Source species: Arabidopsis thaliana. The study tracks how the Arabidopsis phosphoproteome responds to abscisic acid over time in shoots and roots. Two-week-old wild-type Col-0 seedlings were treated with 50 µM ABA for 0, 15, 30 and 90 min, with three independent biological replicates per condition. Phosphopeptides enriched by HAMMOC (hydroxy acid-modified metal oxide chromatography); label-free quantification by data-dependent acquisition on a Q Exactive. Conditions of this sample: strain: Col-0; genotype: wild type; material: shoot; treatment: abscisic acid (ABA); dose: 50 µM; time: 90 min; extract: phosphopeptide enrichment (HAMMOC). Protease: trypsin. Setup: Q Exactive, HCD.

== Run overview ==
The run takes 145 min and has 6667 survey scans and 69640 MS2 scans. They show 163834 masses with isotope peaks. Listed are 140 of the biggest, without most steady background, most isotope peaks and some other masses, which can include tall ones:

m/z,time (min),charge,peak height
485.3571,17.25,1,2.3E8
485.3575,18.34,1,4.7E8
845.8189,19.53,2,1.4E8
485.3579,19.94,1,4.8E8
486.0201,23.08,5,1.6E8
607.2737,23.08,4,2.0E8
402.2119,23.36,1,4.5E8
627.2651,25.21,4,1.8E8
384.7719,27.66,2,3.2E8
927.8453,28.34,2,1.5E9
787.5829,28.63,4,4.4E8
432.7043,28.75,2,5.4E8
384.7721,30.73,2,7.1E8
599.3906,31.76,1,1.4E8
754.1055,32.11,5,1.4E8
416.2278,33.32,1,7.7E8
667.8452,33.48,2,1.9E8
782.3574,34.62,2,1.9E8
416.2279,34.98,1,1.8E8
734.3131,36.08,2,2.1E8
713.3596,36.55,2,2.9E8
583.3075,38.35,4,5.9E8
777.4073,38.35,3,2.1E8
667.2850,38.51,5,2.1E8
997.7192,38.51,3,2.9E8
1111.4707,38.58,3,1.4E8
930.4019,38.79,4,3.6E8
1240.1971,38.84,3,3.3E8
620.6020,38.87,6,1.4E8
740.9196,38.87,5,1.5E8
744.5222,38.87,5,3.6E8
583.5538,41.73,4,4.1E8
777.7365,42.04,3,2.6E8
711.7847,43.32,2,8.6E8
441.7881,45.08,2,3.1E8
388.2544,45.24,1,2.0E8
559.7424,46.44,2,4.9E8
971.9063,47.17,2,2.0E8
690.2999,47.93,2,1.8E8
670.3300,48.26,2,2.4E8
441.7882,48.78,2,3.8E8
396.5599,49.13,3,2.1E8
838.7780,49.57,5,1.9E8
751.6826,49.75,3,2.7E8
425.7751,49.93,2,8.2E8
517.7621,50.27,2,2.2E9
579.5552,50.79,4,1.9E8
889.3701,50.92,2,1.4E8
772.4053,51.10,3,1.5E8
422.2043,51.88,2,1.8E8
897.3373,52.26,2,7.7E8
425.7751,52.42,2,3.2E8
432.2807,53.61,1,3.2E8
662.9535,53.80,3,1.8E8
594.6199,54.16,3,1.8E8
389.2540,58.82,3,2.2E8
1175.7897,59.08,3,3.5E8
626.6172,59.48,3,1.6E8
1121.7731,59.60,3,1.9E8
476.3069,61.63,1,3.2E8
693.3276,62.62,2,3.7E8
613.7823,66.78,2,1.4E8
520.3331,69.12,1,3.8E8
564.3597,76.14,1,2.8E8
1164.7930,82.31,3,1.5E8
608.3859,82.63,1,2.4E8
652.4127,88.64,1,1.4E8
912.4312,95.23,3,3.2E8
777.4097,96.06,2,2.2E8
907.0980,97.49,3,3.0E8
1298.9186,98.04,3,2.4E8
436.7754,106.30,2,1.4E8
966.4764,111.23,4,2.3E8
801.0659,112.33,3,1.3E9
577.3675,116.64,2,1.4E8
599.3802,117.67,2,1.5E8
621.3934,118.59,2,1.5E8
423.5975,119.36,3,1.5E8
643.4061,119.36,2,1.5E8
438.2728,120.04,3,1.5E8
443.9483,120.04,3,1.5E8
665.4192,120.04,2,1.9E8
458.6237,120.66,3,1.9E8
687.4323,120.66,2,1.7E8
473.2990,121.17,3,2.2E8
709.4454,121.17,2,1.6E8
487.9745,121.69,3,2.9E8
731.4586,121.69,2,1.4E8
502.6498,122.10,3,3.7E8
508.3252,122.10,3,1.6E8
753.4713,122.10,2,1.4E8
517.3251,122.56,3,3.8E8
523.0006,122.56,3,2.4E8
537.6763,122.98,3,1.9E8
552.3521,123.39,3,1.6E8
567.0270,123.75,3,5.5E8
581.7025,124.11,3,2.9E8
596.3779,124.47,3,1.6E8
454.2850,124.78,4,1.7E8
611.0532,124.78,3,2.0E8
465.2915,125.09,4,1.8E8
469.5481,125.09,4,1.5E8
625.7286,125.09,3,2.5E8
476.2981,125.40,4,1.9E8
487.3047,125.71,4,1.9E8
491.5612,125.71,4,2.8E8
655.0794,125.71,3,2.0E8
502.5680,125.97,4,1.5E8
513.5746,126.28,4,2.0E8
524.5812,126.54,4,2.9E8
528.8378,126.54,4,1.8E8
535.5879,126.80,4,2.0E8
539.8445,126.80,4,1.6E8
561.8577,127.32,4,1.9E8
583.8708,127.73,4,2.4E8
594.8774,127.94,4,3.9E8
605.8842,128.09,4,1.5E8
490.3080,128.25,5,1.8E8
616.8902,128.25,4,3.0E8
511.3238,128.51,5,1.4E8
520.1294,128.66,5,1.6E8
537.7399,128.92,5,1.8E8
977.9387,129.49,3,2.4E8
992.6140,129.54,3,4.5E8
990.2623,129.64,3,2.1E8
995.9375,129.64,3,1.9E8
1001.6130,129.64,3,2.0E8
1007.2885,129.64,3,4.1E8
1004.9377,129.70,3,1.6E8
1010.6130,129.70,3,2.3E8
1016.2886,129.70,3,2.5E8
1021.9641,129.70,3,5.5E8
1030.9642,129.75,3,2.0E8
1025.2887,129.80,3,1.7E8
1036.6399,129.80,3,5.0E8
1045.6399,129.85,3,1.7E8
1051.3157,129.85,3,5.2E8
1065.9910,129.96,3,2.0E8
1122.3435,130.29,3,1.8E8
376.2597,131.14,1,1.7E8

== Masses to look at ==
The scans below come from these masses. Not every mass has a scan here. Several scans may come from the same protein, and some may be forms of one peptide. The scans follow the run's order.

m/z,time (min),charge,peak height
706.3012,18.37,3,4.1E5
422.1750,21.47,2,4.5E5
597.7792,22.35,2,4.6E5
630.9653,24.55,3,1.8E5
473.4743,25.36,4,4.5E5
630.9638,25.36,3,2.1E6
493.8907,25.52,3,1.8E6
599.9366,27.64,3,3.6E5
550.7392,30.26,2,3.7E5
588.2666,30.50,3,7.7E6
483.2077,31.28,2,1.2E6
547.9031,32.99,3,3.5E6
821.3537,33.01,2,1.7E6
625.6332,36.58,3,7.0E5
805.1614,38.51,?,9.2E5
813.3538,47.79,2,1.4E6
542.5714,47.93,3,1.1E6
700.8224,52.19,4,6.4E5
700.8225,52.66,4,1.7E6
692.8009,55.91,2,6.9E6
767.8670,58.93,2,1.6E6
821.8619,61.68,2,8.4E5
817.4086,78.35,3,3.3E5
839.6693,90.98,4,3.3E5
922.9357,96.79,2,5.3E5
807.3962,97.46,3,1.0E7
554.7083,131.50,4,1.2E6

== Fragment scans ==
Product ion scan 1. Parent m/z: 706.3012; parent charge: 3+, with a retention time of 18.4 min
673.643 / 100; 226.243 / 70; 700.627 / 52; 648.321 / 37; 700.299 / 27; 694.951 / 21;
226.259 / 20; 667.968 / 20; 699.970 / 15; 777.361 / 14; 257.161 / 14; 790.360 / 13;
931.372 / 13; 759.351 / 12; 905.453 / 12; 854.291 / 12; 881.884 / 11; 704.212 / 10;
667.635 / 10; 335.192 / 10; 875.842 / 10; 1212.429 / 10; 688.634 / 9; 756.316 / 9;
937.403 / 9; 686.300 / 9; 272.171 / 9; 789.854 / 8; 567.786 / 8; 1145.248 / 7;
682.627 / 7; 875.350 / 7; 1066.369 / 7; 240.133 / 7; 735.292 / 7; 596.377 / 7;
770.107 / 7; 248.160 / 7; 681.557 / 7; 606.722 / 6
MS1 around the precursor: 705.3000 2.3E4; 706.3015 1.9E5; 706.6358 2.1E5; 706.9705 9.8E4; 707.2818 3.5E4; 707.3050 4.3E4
Annotated peaks:
240.133,b2-NH3
248.160,y2
257.161,b2
335.192,y3
567.786,y10^2+
606.722,b10^2+
648.321,y6
673.643,parent-H3PO4^3+
686.300,b12-H3PO4^2+
700.299,parent-H2O^3+
700.627,parent-NH3^3+
735.292,b12^2+
756.316,b7-H3PO4
759.351,y7-H2O
777.361,y7
789.854,y14^2+
790.360,y14^2+ M+1
854.291,b7
881.884,y16-H3PO4^2+
905.453,y8
1066.369,b9-H2O
1212.429,b10
Best hit: KQS[+79.9663]DGEEETQKEPSESTK
Chance of being right: 0.99
Lower-ranked matches: none
From: PWWP domain-containing protein 3 (PDP3, Q9FNE4)

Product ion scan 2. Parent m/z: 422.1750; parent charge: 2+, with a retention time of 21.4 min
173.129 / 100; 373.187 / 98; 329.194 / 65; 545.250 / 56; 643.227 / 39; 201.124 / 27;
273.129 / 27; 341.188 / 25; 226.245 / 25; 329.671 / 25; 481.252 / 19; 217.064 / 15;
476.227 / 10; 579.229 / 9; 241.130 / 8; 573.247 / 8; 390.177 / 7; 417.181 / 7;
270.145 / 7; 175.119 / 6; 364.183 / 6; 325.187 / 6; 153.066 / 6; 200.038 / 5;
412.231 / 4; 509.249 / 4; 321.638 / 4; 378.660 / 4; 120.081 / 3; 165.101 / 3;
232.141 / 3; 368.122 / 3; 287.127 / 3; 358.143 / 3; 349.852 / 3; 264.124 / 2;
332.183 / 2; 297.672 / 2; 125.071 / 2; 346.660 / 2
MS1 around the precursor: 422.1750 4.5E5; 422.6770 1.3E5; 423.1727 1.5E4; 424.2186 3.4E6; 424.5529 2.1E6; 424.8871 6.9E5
Annotated peaks:
173.129,a2
175.119,y1
201.124,b2
232.141,y2
270.145,b3-H3PO4
273.129,y5-H3PO4^2+
329.194,y3
329.671,y6-H3PO4^2+
346.660,y6-CH4SO^2+
368.122,b3
373.187,parent-H3PO4^2+
378.660,y6^2+
390.177,parent-CH4SO^2+
412.231,y4-CH4SO
417.181,b4-H3PO4
476.227,y4
545.250,y5-H3PO4
579.229,y5-CH4SO
643.227,y5
Best hit: SLS[+79.9663]M[+15.9949]PGR
Chance of being right: 0.99
Lower-ranked matches: none
From: At3g06330 (At3g06330, Q9SQT6)

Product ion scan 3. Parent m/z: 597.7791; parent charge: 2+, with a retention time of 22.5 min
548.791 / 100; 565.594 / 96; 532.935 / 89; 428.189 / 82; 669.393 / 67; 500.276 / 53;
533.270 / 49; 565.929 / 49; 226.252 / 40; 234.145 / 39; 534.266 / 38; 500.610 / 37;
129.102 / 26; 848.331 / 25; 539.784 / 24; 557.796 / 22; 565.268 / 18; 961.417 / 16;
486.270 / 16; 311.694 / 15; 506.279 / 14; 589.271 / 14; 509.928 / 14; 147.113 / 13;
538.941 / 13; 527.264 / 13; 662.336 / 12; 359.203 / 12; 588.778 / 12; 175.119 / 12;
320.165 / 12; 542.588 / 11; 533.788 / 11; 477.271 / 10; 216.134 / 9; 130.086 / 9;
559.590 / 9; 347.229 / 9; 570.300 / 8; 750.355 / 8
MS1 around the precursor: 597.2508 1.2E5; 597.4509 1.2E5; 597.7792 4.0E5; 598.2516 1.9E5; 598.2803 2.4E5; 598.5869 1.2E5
Annotated peaks:
129.102,y1-H2O
130.086,y1-NH3
147.113,y1
216.134,y2-H2O
234.145,y2
347.229,y3
428.189,b4-H3PO4
548.791,parent-H3PO4^2+
588.778,parent-H2O^2+
589.271,parent-NH3^2+
669.393,y6
750.355,b7-H3PO4
848.331,b7
961.417,b8
Best hit: RDSS[+79.9663]PPQISK
Chance of being right: 0.80
Lower-ranked matches: RDS[+79.9663]SPPQISK (0.10)
The site of the modification is ambiguous.
From: At1g31870 (BUD13, Q9C6S8)

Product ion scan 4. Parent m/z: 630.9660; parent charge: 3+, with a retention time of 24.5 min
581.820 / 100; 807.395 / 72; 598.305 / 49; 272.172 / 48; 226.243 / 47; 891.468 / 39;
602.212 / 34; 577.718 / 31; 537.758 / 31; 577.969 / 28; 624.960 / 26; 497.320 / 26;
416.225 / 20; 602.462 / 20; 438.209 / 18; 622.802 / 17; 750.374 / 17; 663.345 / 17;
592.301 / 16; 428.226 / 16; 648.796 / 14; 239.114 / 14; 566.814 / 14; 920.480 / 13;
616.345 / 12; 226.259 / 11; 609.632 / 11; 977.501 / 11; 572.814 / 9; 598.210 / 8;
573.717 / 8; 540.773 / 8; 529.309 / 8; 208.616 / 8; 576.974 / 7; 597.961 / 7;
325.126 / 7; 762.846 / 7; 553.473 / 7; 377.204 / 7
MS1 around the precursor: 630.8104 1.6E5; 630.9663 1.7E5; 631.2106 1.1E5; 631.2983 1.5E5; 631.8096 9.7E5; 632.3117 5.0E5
Annotated peaks:
239.114,b2
497.320,y4
540.773,b10^2+
598.305,parent-H3PO4^3+
609.632,parent-CH4SO^3+
624.960,parent-H2O^3+
648.796,b12-H3PO4^2+
762.846,y13^2+
Best hit: HTKPVSLDSDM[+15.9949]S[+79.9663]PPRK
Chance of being right: 0.75
Lower-ranked matches: HTKPVSLDS[+79.9663]DM[+15.9949]SPPRK (0.10); HTKPVS[+79.9663]LDSDM[+15.9949]SPPRK (0.05)
The site of the modification is ambiguous.
From: At1g31870 (BUD13, Q9C6S8)

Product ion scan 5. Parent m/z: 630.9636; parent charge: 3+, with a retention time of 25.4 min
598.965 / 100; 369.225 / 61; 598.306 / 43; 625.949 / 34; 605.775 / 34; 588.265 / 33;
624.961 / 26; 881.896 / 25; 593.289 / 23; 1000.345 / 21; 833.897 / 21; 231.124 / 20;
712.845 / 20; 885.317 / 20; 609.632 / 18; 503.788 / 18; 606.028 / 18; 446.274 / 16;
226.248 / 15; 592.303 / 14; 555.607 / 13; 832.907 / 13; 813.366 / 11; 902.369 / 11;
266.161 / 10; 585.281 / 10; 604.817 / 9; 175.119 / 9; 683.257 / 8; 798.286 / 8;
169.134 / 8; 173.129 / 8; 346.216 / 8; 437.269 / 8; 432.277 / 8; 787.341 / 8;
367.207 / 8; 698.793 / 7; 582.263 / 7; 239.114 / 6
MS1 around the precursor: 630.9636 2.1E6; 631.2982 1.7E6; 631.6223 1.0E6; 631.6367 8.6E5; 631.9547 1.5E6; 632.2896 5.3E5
Annotated peaks:
175.119,y1
239.114,internal HT
266.161,b2
346.216,b6^2+
367.207,b3
369.225,y3
437.269,b8-H2O^2+
446.274,b8^2+
503.788,b9^2+
585.281,y5-H3PO4
588.265,y15^3+
598.306,parent-H3PO4^3+
604.817,b11^2+
609.632,parent-CH4SO^3+
624.961,parent-H2O^3+
683.257,y5
698.793,y12^2+
712.845,b13-H3PO4^2+
787.341,y7-H3PO4
798.286,y6
813.366,y14^2+
832.907,y15-H3PO4^2+
881.896,y15^2+
885.317,y7
902.369,y8-H3PO4
1000.345,y8
Best hit: KHTKPVSLDSDM[+15.9949]S[+79.9663]PPR
Chance of being right: 0.99
Lower-ranked matches: none
From: At1g31870 (BUD13, Q9C6S8)

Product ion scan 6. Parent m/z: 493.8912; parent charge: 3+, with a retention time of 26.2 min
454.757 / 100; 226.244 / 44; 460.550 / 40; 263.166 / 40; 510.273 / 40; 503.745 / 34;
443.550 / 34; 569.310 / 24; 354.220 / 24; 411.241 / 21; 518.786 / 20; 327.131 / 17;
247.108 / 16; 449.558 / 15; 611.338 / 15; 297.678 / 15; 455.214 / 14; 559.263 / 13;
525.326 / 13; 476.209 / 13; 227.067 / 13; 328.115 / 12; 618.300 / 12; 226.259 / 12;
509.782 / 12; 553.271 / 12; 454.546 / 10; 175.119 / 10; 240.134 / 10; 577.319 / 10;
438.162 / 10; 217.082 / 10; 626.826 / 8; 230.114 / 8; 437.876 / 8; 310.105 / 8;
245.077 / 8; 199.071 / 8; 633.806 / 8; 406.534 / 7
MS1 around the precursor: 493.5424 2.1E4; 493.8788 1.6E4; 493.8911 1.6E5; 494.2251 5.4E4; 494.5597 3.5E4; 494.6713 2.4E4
Annotated peaks:
175.119,y1
217.082,a2
227.067,b2-H2O
230.114,internal TQ
245.077,b2
263.166,y4^2+
297.678,y5-H3PO4^2+
328.115,b3-H2O
354.220,y6-H3PO4^2+
454.757,y8-H3PO4^2+
503.745,y8^2+
518.786,y9-H3PO4^2+
525.326,y4
559.263,y9-NH3^2+
569.310,y10-H3PO4^2+
618.300,y10^2+
626.826,y11-H3PO4^2+
Best hit: EDTQSNIS[+79.9663]PPRR
Chance of being right: 0.99
Lower-ranked matches: none
From: At1g31870 (BUD13, Q9C6S8)

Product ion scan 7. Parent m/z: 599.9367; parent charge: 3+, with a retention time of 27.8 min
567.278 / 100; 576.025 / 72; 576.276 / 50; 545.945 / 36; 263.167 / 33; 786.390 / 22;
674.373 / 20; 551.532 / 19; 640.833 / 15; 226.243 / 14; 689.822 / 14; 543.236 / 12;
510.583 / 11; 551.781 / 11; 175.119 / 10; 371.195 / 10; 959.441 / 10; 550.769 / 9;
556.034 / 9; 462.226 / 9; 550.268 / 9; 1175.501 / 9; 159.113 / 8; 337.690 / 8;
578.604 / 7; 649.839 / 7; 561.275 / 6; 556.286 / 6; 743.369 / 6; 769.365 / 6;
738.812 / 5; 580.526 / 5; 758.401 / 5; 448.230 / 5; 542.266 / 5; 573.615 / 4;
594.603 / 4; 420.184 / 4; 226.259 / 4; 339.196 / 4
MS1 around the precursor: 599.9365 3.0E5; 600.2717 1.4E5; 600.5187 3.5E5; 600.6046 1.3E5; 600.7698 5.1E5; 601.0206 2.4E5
Annotated peaks:
159.113,a2
175.119,y1
263.167,y4^2+
371.195,y6-H3PO4^2+
420.184,y6^2+
567.278,parent-H3PO4^3+
578.604,parent-CH4SO^3+
743.369,b7
959.441,b9
1175.501,b11-H3PO4
Best hit: SVADRVDTDM[+15.9949]S[+79.9663]PPRR
Chance of being right: 0.90
Lower-ranked matches: none
From: At1g31870 (BUD13, Q9C6S8)

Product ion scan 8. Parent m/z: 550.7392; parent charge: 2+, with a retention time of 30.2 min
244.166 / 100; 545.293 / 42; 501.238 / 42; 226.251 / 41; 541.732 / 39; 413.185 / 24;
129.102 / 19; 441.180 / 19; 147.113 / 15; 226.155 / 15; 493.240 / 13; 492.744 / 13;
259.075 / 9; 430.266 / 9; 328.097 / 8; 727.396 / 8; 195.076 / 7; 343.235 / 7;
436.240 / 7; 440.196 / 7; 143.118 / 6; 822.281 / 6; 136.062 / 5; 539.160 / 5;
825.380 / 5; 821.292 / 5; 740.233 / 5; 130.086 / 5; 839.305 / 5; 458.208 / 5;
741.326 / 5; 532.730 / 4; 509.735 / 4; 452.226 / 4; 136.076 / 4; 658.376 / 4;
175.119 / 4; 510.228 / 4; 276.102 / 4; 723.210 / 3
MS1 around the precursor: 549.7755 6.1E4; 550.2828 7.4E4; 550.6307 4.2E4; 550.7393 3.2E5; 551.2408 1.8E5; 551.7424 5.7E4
Annotated peaks:
129.102,y1-H2O
130.086,y1-NH3
147.113,y1
226.155,y2-H2O
244.166,y2
541.732,parent-H2O^2+
839.305,b7-H2O
Best hit: KAES[+79.9663]ETMPK
Chance of being right: 0.35
Lower-ranked matches: KAESET[+79.9663]MPK (0.05)
The site of the modification is ambiguous.
From: ATP sulfurylase 2 (APS2, Q43870), if the peptide is right

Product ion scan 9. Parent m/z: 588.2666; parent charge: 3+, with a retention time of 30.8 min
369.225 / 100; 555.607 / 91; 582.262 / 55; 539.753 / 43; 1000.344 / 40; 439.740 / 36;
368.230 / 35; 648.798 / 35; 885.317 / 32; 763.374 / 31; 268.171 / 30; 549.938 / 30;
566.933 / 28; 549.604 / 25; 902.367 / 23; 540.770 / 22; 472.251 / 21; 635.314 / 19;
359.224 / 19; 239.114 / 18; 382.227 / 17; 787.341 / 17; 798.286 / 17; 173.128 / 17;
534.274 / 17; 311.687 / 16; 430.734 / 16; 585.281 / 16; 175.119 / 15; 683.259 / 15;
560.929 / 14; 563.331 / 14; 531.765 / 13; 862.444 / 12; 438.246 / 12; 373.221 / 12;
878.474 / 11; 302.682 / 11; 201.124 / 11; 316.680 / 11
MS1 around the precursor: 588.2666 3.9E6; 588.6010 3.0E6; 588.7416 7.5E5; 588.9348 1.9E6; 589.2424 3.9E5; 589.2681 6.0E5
Relative to scan 5, the neutral mass is about 128.09 Da lighter. Recurring here: scan 5's y1, y3, y5, y6, y7 and y8. Shifted by that mass, divided by the ion's charge: that scan's b3 to 239.114 (b2 here), b8^2+ to 382.227 (b7^2+ here), b9^2+ to 439.740 (b8^2+ here), b11^2+ to 540.770 (b10^2+ here).
Annotated peaks:
173.128,internal SL-CO
175.119,y1
201.124,internal SL
239.114,b2
316.680,b6-H2O^2+
369.225,y3
373.221,b7-H2O^2+
382.227,b7^2+
430.734,b8-H2O^2+
438.246,y4-H3PO4
439.740,b8^2+
531.765,b10-H2O^2+
540.770,b10^2+
555.607,parent-H3PO4^3+
563.331,b5
566.933,parent-CH4SO^3+
582.262,parent-H2O^3+
585.281,y5-H3PO4
648.798,b12-H3PO4^2+
683.259,y5
787.341,y7-H3PO4
798.286,y6
878.474,b8
885.317,y7
902.367,y8-H3PO4
1000.344,y8
Best hit: HTKPVSLDSDM[+15.9949]S[+79.9663]PPR
Chance of being right: 0.99
Lower-ranked matches: none
From: At1g31870 (BUD13, Q9C6S8)

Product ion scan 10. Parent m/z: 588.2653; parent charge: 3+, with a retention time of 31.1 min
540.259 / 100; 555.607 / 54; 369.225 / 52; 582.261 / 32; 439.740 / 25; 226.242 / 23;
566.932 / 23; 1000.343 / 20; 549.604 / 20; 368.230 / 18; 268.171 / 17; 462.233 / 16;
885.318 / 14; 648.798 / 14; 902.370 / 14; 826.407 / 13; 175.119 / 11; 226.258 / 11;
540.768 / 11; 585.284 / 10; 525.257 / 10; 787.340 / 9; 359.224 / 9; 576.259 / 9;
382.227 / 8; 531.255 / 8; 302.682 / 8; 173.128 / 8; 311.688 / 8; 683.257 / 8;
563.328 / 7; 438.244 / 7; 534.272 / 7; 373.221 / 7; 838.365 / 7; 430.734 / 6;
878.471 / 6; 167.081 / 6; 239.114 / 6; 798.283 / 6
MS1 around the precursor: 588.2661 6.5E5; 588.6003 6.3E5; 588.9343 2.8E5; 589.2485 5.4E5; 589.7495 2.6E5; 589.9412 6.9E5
The same precursor as scan 9 and at about the same time. The peaks in common include scan 9's b8^2+, b10^2+, y1, y3, y5, y6, y7 and y8.
Annotated peaks:
175.119,y1
239.114,b2
369.225,y3
373.221,b7-H2O^2+
382.227,b7^2+
430.734,b8-H2O^2+
438.244,y4-H3PO4
439.740,b8^2+
540.768,b10^2+
555.607,parent-H3PO4^3+
563.328,b5
566.932,parent-CH4SO^3+
582.261,parent-H2O^3+
585.284,y5-H3PO4
648.798,b12-H3PO4^2+
683.257,y5
787.340,y7-H3PO4
798.283,y6
878.471,b8
885.318,y7
902.370,y8-H3PO4
1000.343,y8
Best hit: HTKPVSLDSDM[+15.9949]S[+79.9663]PPR
Chance of being right: 0.99
Lower-ranked matches: none
From: At1g31870 (BUD13, Q9C6S8)

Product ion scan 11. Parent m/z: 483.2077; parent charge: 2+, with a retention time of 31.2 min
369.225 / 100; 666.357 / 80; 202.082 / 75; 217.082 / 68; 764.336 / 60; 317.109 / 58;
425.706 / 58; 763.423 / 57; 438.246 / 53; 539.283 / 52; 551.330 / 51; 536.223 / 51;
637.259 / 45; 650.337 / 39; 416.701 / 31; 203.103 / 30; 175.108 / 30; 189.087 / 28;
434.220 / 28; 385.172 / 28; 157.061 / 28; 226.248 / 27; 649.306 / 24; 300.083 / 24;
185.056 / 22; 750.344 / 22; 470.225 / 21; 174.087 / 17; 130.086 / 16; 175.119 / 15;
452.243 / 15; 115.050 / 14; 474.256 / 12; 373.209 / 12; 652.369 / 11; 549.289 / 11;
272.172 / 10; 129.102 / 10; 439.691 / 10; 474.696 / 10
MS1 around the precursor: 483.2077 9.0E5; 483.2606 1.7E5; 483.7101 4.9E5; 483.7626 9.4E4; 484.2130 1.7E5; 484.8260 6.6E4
Annotated peaks:
174.087,a2
175.119,y1
185.056,b2-NH3
202.082,b2
272.172,y2
300.083,b3-NH3
317.109,b3
369.225,y3
434.220,parent-H3PO4^2+
438.246,y4-H3PO4
439.691,y7^2+
474.696,parent-NH3^2+
536.223,y4
551.330,y5-H3PO4
649.306,y5
666.357,y6-H3PO4
764.336,y6
Best hit: SNDLS[+79.9663]PPR
Chance of being right: 0.99
Lower-ranked matches: none
From: At1g31870 (BUD13, Q9C6S8)

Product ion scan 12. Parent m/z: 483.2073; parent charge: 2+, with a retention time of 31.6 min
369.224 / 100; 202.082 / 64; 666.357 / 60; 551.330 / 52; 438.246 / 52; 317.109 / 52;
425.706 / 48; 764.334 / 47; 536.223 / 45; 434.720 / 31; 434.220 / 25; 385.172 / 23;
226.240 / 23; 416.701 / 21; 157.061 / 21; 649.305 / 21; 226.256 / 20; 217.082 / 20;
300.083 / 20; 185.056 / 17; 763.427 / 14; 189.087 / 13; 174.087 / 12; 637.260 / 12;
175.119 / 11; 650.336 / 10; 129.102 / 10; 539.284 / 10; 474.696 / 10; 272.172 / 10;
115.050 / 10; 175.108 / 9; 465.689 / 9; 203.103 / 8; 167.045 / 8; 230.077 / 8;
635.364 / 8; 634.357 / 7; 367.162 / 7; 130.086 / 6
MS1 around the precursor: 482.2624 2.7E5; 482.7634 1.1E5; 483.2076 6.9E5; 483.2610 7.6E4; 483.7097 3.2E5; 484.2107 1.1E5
The same precursor as scan 11 and at about the same time. Shared peaks include scan 11's b2, b3, y1, y2, y3, y4, y5 and y6.
Annotated peaks:
174.087,a2
175.119,y1
185.056,b2-NH3
202.082,b2
230.077,internal ND
272.172,y2
300.083,b3-NH3
317.109,b3
369.224,y3
434.220,parent-H3PO4^2+
438.246,y4-H3PO4
474.696,parent-NH3^2+
536.223,y4
551.330,y5-H3PO4
649.305,y5
666.357,y6-H3PO4
764.334,y6
Best hit: SNDLS[+79.9663]PPR
Chance of being right: 0.99
Lower-ranked matches: none
From: At1g31870 (BUD13, Q9C6S8)

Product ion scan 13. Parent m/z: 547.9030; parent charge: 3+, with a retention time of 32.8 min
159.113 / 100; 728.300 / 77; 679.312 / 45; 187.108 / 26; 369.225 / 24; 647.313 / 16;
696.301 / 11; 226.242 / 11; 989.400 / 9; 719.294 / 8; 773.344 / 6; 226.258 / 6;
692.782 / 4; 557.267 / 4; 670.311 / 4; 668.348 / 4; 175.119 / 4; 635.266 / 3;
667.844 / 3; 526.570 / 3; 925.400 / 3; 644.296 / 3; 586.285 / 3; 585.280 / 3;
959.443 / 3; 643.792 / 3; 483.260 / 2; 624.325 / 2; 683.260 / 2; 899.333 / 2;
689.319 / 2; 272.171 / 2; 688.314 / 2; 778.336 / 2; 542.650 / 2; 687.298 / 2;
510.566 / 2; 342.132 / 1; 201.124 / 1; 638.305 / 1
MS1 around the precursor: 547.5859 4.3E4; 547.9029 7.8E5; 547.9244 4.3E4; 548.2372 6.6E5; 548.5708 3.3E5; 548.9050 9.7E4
Against scan 7, this peptide measures about 156.10 Da lighter. Shared peaks include scan 7's b9 and y1. Moved by the same mass, divided by the ion's charge: scan 7's y6^2+ to 342.132 (y5^2+ here).
Annotated peaks:
159.113,a2
175.119,y1
187.108,b2
272.171,y2
342.132,y5^2+
369.225,y3
526.570,parent-CH4SO^3+
585.280,y5-H3PO4
586.285,y10-H3PO4^2+
635.266,y10^2+
643.792,y11-H3PO4^2+
644.296,y11-H3PO4^2+ M+1
679.312,y12-H3PO4^2+
683.260,y5
692.782,y11^2+
696.301,y12-CH4SO^2+
719.294,y12-H2O^2+
728.300,y12^2+
899.333,y7
959.443,b9
Best hit: SVADRVDTDM[+15.9949]S[+79.9663]PPR
Chance of being right: 0.99
Lower-ranked matches: none
From: At1g31870 (BUD13, Q9C6S8)

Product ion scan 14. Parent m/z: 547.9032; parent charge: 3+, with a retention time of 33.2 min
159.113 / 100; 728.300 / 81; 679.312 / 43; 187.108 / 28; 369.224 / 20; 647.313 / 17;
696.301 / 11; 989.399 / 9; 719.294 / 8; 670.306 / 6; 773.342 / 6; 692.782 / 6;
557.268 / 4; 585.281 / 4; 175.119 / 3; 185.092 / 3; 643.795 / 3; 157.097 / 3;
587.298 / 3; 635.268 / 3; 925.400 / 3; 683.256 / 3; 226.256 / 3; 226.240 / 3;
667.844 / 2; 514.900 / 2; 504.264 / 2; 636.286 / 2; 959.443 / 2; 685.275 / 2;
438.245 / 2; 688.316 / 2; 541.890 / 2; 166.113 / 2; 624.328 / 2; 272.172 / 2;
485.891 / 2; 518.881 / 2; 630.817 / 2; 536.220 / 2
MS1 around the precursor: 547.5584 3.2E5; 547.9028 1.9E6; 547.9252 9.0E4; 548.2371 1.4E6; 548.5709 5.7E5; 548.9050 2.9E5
Same precursor as scan 13 and at about the same time. Recurring here: scan 13's b9, y1, y2, y3, y5, y10^2+, y11^2+ and y12^2+.
Annotated peaks:
159.113,a2
175.119,y1
187.108,b2
272.172,y2
369.224,y3
438.245,y4-H3PO4
536.220,y4
585.281,y5-H3PO4
635.268,y10^2+
643.795,y11-H3PO4^2+
679.312,y12-H3PO4^2+
683.256,y5
692.782,y11^2+
696.301,y12-CH4SO^2+
719.294,y12-H2O^2+
728.300,y12^2+
959.443,b9
Best hit: SVADRVDTDM[+15.9949]S[+79.9663]PPR
Chance of being right: 0.99
Lower-ranked matches: none
From: At1g31870 (BUD13, Q9C6S8)

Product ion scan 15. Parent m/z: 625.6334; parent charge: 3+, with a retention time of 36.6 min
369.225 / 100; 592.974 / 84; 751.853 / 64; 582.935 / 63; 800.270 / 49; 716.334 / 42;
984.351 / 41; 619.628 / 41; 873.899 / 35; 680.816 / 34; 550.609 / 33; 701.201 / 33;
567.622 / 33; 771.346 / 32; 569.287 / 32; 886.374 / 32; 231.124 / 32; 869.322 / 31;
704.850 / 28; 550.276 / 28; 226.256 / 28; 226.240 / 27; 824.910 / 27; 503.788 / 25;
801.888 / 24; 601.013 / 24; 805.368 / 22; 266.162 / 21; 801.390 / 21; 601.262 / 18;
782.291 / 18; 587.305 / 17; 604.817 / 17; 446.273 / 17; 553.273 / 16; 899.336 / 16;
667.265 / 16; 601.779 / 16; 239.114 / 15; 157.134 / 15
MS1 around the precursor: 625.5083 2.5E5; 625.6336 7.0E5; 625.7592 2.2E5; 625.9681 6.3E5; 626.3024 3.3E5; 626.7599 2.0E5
Compared with scan 5, this peptide measures about 15.99 Da lighter. Recurring here: scan 5's b2, b8^2+, b9^2+, b11^2+ and y3. Shifted by that mass, divided by the ion's charge: that scan's y5 to 667.265, y6 to 782.291, y7 to 869.322, y8 to 984.351, y14^2+ to 805.368.
Annotated peaks:
239.114,internal HT
266.162,b2
369.225,y3
446.273,b8^2+
503.788,b9^2+
569.287,y5-H3PO4
582.935,y15^3+
592.974,parent-H3PO4^3+
604.817,b11^2+
619.628,parent-H2O^3+
667.265,y5
704.850,b13-H3PO4^2+
771.346,y7-H3PO4
782.291,y6
805.368,y14^2+
824.910,y15-H3PO4^2+
869.322,y7
873.899,y15^2+
886.374,y8-H3PO4
984.351,y8
Best hit: KHTKPVSLDSDMS[+79.9663]PPR
Chance of being right: 0.99
Lower-ranked matches: none
From: At1g31870 (BUD13, Q9C6S8)

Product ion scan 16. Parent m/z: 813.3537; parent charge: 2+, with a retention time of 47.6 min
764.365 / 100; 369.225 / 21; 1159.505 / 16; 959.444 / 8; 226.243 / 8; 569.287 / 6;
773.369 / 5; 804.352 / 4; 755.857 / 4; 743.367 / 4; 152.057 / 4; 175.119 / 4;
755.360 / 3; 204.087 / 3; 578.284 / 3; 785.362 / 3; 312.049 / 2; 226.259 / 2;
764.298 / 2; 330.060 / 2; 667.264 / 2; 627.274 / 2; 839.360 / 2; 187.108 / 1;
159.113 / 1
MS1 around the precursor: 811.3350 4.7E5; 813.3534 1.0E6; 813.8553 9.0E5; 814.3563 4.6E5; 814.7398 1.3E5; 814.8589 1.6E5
Compared with scan 13, the neutral mass is about 15.99 Da lighter. Shared peaks include scan 13's b2, b9, y1 and y3. Shifted by that mass, divided by the ion's charge: that scan's y5 to 667.264, y10^2+ to 627.274.
Annotated peaks:
159.113,a2
175.119,y1
187.108,b2
369.225,y3
569.287,y5-H3PO4
578.284,y10-H3PO4^2+
627.274,y10^2+
667.264,y5
743.367,b7
764.365,parent-H3PO4^2+
785.362,y7-H3PO4
804.352,parent-H2O^2+
959.444,b9
1159.505,b11-H3PO4
Best hit: SVADRVDTDMS[+79.9663]PPR
Chance of being right: 0.90
Lower-ranked matches: none
From: At1g31870 (BUD13, Q9C6S8)

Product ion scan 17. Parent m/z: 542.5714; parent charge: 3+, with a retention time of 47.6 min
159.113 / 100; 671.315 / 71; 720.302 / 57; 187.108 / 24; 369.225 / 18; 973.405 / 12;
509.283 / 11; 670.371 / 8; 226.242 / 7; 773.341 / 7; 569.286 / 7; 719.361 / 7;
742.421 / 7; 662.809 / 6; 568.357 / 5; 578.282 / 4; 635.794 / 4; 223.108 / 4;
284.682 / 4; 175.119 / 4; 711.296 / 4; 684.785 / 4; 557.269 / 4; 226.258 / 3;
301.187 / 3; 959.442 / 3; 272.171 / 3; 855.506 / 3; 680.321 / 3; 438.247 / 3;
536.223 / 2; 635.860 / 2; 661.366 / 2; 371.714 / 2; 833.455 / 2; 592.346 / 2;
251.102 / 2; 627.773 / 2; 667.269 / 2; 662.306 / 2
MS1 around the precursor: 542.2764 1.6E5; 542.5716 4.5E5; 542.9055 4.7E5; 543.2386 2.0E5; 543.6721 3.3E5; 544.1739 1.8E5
The same neutral mass as scan 16, at another charge and at about the same time. The peaks in common include that scan's b2, b9, y1, y3 and y5.
Annotated peaks:
159.113,a2
175.119,y1
187.108,b2
272.171,y2
369.225,y3
438.247,y4-H3PO4
536.223,y4
569.286,y5-H3PO4
578.282,y10-H3PO4^2+
635.794,y11-H3PO4^2+
667.269,y5
671.315,y12-H3PO4^2+
684.785,y11^2+
711.296,y12-H2O^2+
720.302,y12^2+
959.442,b9
Best hit: SVADRVDTDMS[+79.9663]PPR
Chance of being right: 0.99
Lower-ranked matches: none
From: At1g31870 (BUD13, Q9C6S8)

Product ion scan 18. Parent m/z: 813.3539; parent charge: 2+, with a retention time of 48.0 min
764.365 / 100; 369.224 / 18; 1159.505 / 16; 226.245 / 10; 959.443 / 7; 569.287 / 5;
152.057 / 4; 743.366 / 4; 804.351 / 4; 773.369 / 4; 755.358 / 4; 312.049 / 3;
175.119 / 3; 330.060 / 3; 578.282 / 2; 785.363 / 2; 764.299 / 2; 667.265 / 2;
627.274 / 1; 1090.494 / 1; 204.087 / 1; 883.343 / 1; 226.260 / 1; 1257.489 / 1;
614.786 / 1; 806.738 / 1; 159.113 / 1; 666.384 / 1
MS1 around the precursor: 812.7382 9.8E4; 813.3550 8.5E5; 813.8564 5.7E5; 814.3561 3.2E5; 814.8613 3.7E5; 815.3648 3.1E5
The same precursor as scan 16 and at about the same time. Recurring here: that scan's b7, b9, y1, y3, y5 and y10^2+.
Annotated peaks:
159.113,a2
175.119,y1
369.224,y3
569.287,y5-H3PO4
578.282,y10-H3PO4^2+
627.274,y10^2+
667.265,y5
743.366,b7
764.365,parent-H3PO4^2+
785.363,y7-H3PO4
804.351,parent-H2O^2+
883.343,y7
959.443,b9
1090.494,b10
1159.505,b11-H3PO4
1257.489,b11
Best hit: SVADRVDTDMS[+79.9663]PPR
Chance of being right: 0.90
Lower-ranked matches: none
From: At1g31870 (BUD13, Q9C6S8)

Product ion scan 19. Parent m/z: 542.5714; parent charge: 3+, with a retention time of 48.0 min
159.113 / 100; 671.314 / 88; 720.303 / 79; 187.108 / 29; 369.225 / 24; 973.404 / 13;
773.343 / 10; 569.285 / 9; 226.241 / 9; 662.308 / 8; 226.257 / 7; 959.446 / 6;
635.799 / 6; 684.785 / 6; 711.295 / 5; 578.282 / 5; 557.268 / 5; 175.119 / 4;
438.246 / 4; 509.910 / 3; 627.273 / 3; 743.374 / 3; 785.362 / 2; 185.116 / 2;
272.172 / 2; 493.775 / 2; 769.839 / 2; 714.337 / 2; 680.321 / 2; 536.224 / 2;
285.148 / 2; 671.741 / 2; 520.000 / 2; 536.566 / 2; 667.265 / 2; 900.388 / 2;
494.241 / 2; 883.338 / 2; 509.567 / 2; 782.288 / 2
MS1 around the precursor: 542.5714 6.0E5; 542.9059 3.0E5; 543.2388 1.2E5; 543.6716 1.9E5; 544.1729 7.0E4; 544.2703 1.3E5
The same precursor as scan 17 and at about the same time. The peaks in common include that scan's b9, y1, y2, y3, y4, y5, y11^2+ and y12^2+.
Annotated peaks:
159.113,a2
175.119,y1
185.116,y3^2+
187.108,b2
272.172,y2
285.148,y5-H3PO4^2+
369.225,y3
438.246,y4-H3PO4
509.910,parent-H3PO4^3+
536.224,y4
536.566,parent-H2O^3+
569.285,y5-H3PO4
578.282,y10-H3PO4^2+
627.273,y10^2+
635.799,y11-H3PO4^2+
667.265,y5
671.314,y12-H3PO4^2+
684.785,y11^2+
711.295,y12-H2O^2+
720.303,y12^2+
743.374,b7
769.839,y13^2+
782.288,y6
785.362,y7-H3PO4
883.338,y7
900.388,y8-H3PO4
959.446,b9
Best hit: SVADRVDTDMS[+79.9663]PPR
Chance of being right: 0.99
Lower-ranked matches: none
From: At1g31870 (BUD13, Q9C6S8)

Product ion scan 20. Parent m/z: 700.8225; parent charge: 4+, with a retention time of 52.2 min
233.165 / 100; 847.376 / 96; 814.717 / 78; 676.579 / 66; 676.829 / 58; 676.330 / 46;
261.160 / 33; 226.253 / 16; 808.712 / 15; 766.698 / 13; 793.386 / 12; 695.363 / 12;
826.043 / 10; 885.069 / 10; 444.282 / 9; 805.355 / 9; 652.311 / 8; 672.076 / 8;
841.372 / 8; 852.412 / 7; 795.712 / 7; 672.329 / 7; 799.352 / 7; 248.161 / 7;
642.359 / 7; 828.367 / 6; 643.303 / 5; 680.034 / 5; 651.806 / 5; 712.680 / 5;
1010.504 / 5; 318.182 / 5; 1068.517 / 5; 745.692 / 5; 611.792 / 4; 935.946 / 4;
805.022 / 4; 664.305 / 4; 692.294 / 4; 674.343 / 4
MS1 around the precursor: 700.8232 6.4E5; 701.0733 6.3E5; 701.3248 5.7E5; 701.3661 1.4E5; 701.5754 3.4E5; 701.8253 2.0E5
Annotated peaks:
233.165,a2
248.161,y2
261.160,b2
318.182,b3
444.282,y4
676.330,parent-H3PO4^4+
676.579,parent-H3PO4^4+ M+1
676.829,parent-H3PO4^4+ M+2
799.352,y20^3+
828.367,y21^3+
847.376,y22^3+
885.069,y23^3+
1010.504,y18-H3PO4^2+
Best hit: FLGSYDS[+79.9663]SDKEKEELSEM[+15.9949]GKPVTK
Chance of being right: 0.30
Lower-ranked matches: FLGSYDSS[+79.9663]DKEKEELSEM[+15.9949]GKPVTK (0.25); FLGSYDSSDKEKEELS[+79.9663]EM[+15.9949]GKPVTK (0.20); FLGS[+79.9663]YDSSDKEKEELSEM[+15.9949]GKPVTK (0.10)
The site of the modification is ambiguous.
From: PWWP domain-containing protein 3 (PDP3, Q9FNE4)

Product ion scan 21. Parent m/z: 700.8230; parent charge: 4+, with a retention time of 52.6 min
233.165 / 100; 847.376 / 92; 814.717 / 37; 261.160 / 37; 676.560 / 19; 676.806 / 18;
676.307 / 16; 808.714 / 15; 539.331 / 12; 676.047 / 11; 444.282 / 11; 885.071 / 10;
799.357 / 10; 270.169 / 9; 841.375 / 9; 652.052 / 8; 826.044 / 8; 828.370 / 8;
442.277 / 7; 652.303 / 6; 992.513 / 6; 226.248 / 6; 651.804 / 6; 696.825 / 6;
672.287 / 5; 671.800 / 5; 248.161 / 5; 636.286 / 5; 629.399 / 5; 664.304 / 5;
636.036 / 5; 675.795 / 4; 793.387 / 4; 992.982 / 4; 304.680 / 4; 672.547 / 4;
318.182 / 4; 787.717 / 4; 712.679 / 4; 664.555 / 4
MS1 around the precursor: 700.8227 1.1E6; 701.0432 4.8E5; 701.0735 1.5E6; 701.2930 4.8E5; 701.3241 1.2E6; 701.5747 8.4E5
Annotated peaks:
233.165,a2
248.161,y2
261.160,b2
318.182,b3
444.282,y4
629.399,y6
799.357,y20^3+
828.370,y21^3+
847.376,y22^3+
885.071,y23^3+
992.513,y9
Best hit: FLGSYDS[+79.9663]SDKEKEELSEM[+15.9949]GKPVTK
Chance of being right: 0.30
Lower-ranked matches: FLGSYDSS[+79.9663]DKEKEELSEM[+15.9949]GKPVTK (0.30); FLGS[+79.9663]YDSSDKEKEELSEM[+15.9949]GKPVTK (0.25)
The site of the modification is ambiguous.
From: PWWP domain-containing protein 3 (PDP3, Q9FNE4)

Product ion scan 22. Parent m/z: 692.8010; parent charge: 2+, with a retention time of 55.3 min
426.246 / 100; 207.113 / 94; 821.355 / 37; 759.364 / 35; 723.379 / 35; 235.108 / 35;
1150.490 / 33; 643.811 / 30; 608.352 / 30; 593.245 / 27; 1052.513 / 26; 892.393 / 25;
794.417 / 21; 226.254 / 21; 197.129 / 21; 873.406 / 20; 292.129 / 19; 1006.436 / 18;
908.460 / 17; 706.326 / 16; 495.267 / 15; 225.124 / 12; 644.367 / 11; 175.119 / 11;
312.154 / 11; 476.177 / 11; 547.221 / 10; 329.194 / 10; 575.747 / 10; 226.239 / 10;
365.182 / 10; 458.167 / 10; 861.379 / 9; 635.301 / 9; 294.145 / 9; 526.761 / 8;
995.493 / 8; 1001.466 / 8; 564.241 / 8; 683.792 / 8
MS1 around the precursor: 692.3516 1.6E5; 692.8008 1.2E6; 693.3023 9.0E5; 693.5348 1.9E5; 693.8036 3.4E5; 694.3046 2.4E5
Annotated peaks:
175.119,y1
207.113,a2
235.108,b2
292.129,b3
329.194,y3
426.246,y4
476.177,b5-NH3
495.267,y5-H3PO4
526.761,y11-H3PO4^2+
547.221,b6-NH3
564.241,b6
575.747,y11^2+
593.245,y5
608.352,y6-H3PO4
643.811,parent-H3PO4^2+
683.792,parent-H2O^2+
706.326,y6
723.379,y7-H3PO4
794.417,y8-H3PO4
821.355,y7
861.379,b9-H3PO4
892.393,y8
908.460,y9-H3PO4
995.493,y10-H3PO4
1006.436,y9
1052.513,y11-H3PO4
1150.490,y11
Best hit: SFGSNADLS[+79.9663]PPGR
Chance of being right: 0.99
Lower-ranked matches: none
From: At1g31870 (BUD13, Q9C6S8)

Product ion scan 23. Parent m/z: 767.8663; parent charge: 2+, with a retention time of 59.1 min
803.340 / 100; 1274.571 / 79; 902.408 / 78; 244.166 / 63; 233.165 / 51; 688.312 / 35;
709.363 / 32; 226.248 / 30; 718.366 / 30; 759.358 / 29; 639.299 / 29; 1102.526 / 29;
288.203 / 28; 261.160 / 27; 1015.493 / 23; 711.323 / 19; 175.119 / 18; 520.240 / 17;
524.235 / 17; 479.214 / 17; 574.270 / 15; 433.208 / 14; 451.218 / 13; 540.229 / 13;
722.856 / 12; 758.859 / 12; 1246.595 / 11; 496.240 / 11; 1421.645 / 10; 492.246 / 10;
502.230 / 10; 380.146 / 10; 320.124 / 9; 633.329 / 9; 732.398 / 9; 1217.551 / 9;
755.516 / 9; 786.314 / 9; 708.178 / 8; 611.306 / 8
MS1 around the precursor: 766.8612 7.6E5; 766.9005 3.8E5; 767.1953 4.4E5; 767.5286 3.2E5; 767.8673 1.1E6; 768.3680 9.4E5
Annotated peaks:
175.119,y1
233.165,a2
261.160,b2
320.124,internal FGD
433.208,b4
492.246,a5
502.230,b5-H2O
520.240,b5
574.270,y5
633.329,b6
688.312,y6
711.323,y13^2+
732.398,b7
758.859,parent-H2O^2+
759.358,parent-NH3^2+
786.314,y7-NH3
803.340,y7
902.408,y8
1015.493,y9
1102.526,y10
1217.551,y11
1274.571,y12
1421.645,y13
Best hit: IFGDSLVDNGNNNR
Chance of being right: 0.99
Lower-ranked matches: none
From: GDSL esterase/lipase At1g29660 (At1g29660, Q9C7N5) (or a close relative)

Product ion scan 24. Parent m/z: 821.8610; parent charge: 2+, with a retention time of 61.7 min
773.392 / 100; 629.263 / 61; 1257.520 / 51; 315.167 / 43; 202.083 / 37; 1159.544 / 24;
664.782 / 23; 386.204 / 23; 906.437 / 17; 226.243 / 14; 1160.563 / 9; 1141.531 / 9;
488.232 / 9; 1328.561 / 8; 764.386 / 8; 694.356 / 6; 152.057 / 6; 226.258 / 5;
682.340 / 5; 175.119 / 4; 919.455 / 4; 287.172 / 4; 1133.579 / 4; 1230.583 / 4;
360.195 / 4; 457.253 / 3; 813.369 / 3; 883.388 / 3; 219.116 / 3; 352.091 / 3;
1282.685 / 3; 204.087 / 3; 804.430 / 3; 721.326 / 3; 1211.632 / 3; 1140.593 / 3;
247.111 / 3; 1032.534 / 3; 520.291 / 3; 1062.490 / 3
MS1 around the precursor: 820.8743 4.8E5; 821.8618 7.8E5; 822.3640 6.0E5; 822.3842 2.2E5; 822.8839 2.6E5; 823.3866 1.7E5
Annotated peaks:
175.119,y1
202.083,b2
287.172,a3
315.167,b3
352.091,internal PSS[+79.9663]
386.204,b4
488.232,y9-H3PO4^2+
520.291,y4
629.263,y11^2+
664.782,y12^2+
694.356,y6
721.326,y13^2+
906.437,y8
1062.490,y10-H3PO4
1159.544,y11-H3PO4
1230.583,y12-H3PO4
1257.520,y11
1328.561,y12
Best hit: SNIAPSS[+79.9663]PDSSMLTR
Chance of being right: 0.98
Lower-ranked matches: none
From: Auxin response factor 2 (ARF2, Q94JM3)

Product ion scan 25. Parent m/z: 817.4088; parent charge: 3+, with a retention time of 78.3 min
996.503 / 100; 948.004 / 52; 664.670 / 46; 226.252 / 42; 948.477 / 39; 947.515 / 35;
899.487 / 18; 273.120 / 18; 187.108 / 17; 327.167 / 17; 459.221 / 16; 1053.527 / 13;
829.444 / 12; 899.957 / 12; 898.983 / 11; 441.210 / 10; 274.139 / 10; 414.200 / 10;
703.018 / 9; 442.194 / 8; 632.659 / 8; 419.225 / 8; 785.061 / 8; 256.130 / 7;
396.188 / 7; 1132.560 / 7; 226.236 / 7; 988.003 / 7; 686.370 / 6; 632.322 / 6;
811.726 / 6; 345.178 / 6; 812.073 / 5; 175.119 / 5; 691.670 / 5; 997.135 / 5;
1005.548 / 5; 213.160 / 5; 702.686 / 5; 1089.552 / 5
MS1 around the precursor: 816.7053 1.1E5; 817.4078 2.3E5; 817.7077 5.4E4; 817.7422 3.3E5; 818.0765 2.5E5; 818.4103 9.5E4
Annotated peaks:
187.108,b2
256.130,b3-H2O
273.120,internal SAN
274.139,b3
327.167,b4-H2O
345.178,b4
419.225,y4
441.210,b5-H2O
442.194,b5-NH3
459.221,b5
811.726,parent-NH3^3+
829.444,y8
898.983,y17-H3PO4^2+
899.487,y17-H3PO4^2+ M+1
947.515,y18-H3PO4^2+
996.503,y18^2+
1053.527,y19^2+
1132.560,y21^2+
Best hit: SVSANPPPVVQQHLS[+79.9663]PEALSGQK
Chance of being right: 0.90
Lower-ranked matches: none
From: Protein phosphatase 1 regulatory inhibitor subunit PPP1R8 homolog (At5g47790, Q9FIK2)

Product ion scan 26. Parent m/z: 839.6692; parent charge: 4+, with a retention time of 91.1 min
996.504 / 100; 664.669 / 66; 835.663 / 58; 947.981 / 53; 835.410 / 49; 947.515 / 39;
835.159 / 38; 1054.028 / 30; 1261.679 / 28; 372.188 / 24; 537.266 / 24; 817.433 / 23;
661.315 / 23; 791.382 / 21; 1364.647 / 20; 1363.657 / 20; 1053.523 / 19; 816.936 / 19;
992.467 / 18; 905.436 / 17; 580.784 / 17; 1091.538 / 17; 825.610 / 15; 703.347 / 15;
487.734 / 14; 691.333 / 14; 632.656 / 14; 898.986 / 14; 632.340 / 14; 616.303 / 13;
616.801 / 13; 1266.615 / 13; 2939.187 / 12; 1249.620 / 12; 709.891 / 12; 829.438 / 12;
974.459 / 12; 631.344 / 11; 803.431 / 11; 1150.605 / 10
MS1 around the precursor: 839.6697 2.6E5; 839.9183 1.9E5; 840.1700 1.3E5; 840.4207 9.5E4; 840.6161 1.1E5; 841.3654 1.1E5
Annotated peaks:
372.188,internal VSAN
487.734,b9-H2O^2+
537.266,b10-H2O^2+
580.784,b11-H2O^2+
616.303,b12-H2O^2+
616.801,b12-NH3^2+
661.315,b6
664.669,y18^3+
829.438,y8
835.159,parent-NH3^4+
835.410,parent-NH3^4+ M+1
835.663,parent-NH3^4+ M+2
898.986,y17-H3PO4^2+
905.436,b8
947.515,y18-H3PO4^2+
947.981,y17^2+
974.459,b9-H2O
992.467,b9
996.504,y18^2+
1053.523,y19^2+
1054.028,y19^2+ M+1
1091.538,b10
1249.620,b12
1363.657,b13
Best hit: KSQTSEPFSVSANPPPVVQQHLS[+79.9663]PEALSGQK as its M+1 isotope
Chance of being right: 0.90
Lower-ranked matches: none
From: Protein phosphatase 1 regulatory inhibitor subunit PPP1R8 homolog (At5g47790, Q9FIK2)

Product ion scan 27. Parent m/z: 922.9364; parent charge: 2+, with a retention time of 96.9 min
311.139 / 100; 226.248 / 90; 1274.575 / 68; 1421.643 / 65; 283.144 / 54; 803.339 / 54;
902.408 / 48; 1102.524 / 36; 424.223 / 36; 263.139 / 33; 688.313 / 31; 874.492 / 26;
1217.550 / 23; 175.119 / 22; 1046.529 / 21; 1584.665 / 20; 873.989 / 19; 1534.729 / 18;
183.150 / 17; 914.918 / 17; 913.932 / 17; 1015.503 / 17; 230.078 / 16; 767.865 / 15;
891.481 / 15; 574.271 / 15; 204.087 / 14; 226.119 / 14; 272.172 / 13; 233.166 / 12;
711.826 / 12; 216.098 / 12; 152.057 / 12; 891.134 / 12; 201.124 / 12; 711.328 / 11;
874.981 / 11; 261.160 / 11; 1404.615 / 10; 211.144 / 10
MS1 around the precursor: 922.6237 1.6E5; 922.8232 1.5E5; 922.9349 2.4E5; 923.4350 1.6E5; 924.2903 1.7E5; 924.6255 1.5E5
Against scan 23, this peptide measures about 310.14 Da heavier. The peaks in common include scan 23's y7, y8, y9, y10, y11, y12, y13 and y13^2+.
Annotated peaks:
175.119,y1
201.124,internal SL
230.078,internal DN
233.166,internal FI-CO
261.160,internal FI
283.144,a2
311.139,b2
424.223,b3
574.271,y5
688.313,y6
711.328,y13^2+
711.826,y13^2+ M+1
767.865,y14^2+
803.339,y7
902.408,y8
913.932,parent-H2O^2+
1015.503,y9
1102.524,y10
1217.550,y11
1274.575,y12
1404.615,y13-NH3
1421.643,y13
1534.729,y14
Best hit: YFIFGDSLVDNGNNNR
Chance of being right: 0.99
Lower-ranked matches: none
From: GDSL esterase/lipase At1g29660 (At1g29660, Q9C7N5)

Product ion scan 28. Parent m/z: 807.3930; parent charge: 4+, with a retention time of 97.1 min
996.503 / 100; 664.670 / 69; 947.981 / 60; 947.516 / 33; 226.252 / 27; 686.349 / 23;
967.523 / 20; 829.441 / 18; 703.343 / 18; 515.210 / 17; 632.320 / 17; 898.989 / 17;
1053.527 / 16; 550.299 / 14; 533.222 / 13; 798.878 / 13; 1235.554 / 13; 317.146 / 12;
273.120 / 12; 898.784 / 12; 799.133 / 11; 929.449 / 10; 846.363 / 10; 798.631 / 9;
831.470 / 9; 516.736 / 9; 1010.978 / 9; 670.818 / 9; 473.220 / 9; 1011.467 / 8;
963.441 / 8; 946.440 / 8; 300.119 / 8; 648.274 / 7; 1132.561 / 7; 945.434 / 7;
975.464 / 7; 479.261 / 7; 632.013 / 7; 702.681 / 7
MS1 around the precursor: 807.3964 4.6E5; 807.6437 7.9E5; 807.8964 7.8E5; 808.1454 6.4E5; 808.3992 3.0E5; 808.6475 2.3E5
Against scan 25, this peptide measures about 776.34 Da heavier. Shared peaks include scan 25's y8, y18^2+, y19^2+ and y21^2+. Moved by the same mass: scan 25's b2 to 963.441 (b9 here), b5 to 1235.554 (b12 here).
Annotated peaks:
273.120,internal SAN
300.119,b3-NH3
317.146,b3
515.210,b5-H2O
533.222,b5
632.320,y17^3+
664.670,y18^3+
702.681,y19^3+
829.441,y8
846.363,b8-H2O
898.784,y25^3+
898.989,y17-H3PO4^2+
945.434,b9-H2O
946.440,b9-H2O M+1
947.516,y18-H3PO4^2+
947.981,y17^2+
963.441,b9
996.503,y18^2+
1053.527,y19^2+
1132.561,y21^2+
1235.554,b12
Best hit: SQTSEPFSVSANPPPVVQQHLS[+79.9663]PEALSGQK
Chance of being right: 0.60
Lower-ranked matches: none
From: Protein phosphatase 1 regulatory inhibitor subunit PPP1R8 homolog (At5g47790, Q9FIK2), if the peptide is right

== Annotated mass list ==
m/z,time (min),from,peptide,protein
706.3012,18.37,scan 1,KQS[+79.9663]DGEEETQKEPSESTK,PDP3
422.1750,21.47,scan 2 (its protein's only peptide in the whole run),SLS[+79.9663]M[+15.9949]PGR,At3g06330 (Q9SQT6) (rests on one peptide)
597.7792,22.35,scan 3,RDSS[+79.9663]PPQISK (site uncertain),BUD13
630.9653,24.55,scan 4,HTKPVSLDSDM[+15.9949]S[+79.9663]PPRK (site uncertain),BUD13
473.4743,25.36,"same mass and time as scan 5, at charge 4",KHTKPVSLDSDM[+15.9949]S[+79.9663]PPR,BUD13
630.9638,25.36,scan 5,KHTKPVSLDSDM[+15.9949]S[+79.9663]PPR,BUD13
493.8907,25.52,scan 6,EDTQSNIS[+79.9663]PPRR,BUD13
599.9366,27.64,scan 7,SVADRVDTDM[+15.9949]S[+79.9663]PPRR,BUD13
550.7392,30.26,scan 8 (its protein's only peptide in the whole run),KAES[+79.9663]ETMPK (only a guess),"APS2, if the peptide is right (rests on one peptide)"
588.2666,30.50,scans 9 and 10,HTKPVSLDSDM[+15.9949]S[+79.9663]PPR,BUD13
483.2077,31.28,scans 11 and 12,SNDLS[+79.9663]PPR,BUD13
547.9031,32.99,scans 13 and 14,SVADRVDTDM[+15.9949]S[+79.9663]PPR,BUD13
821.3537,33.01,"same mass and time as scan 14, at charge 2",SVADRVDTDM[+15.9949]S[+79.9663]PPR,BUD13
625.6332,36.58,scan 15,KHTKPVSLDSDMS[+79.9663]PPR,BUD13
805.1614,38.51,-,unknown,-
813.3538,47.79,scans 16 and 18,SVADRVDTDMS[+79.9663]PPR,BUD13
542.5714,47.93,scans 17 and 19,SVADRVDTDMS[+79.9663]PPR,BUD13
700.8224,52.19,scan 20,FLGSYDS[+79.9663]SDKEKEELSEM[+15.9949]GKPVTK (site uncertain),PDP3
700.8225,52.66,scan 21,FLGSYDS[+79.9663]SDKEKEELSEM[+15.9949]GKPVTK (site uncertain),PDP3
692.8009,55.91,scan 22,SFGSNADLS[+79.9663]PPGR,BUD13
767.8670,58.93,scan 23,IFGDSLVDNGNNNR,At1g29660 (or a close relative)
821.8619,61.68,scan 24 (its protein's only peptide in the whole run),SNIAPSS[+79.9663]PDSSMLTR,ARF2 (rests on one peptide)
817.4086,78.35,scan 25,SVSANPPPVVQQHLS[+79.9663]PEALSGQK,At5g47790
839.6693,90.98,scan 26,KSQTSEPFSVSANPPPVVQQHLS[+79.9663]PEALSGQK as its M+1 isotope,At5g47790
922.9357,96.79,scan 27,YFIFGDSLVDNGNNNR,At1g29660
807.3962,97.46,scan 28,SQTSEPFSVSANPPPVVQQHLS[+79.9663]PEALSGQK (uncertain),"At5g47790, if the peptide is right"
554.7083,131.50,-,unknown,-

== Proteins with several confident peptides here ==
- Scans 1, 20 and 21: 2 peptides of PWWP domain-containing protein 3 (PDP3, Q9FNE4). These scans cover residues 671-694 and 770-787 of its 1008 residues.
- Scans 3, 4, 5, 6, 7, 9, 10, 11, 12, 13, 14, 15, 16, 17, 18, 19 and 22: 9 peptides of At1g31870 (BUD13, Q9C6S8). These scans cover residues 110-121, 138-152, 166-182, 253-260, 278-290 and 334-343 of its 561 residues.
- Scans 23 and 27: 2 peptides of GDSL esterase/lipase At1g29660 (At1g29660, Q9C7N5). These scans cover residues 33-48 of its 364 residues. 1 of the peptides could also come from a close relative.
- Scans 25 and 26: 2 peptides of Protein phosphatase 1 regulatory inhibitor subunit PPP1R8 homolog (At5g47790, Q9FIK2). These scans cover residues 12-42 of its 369 residues. Scan 28 may belong here too.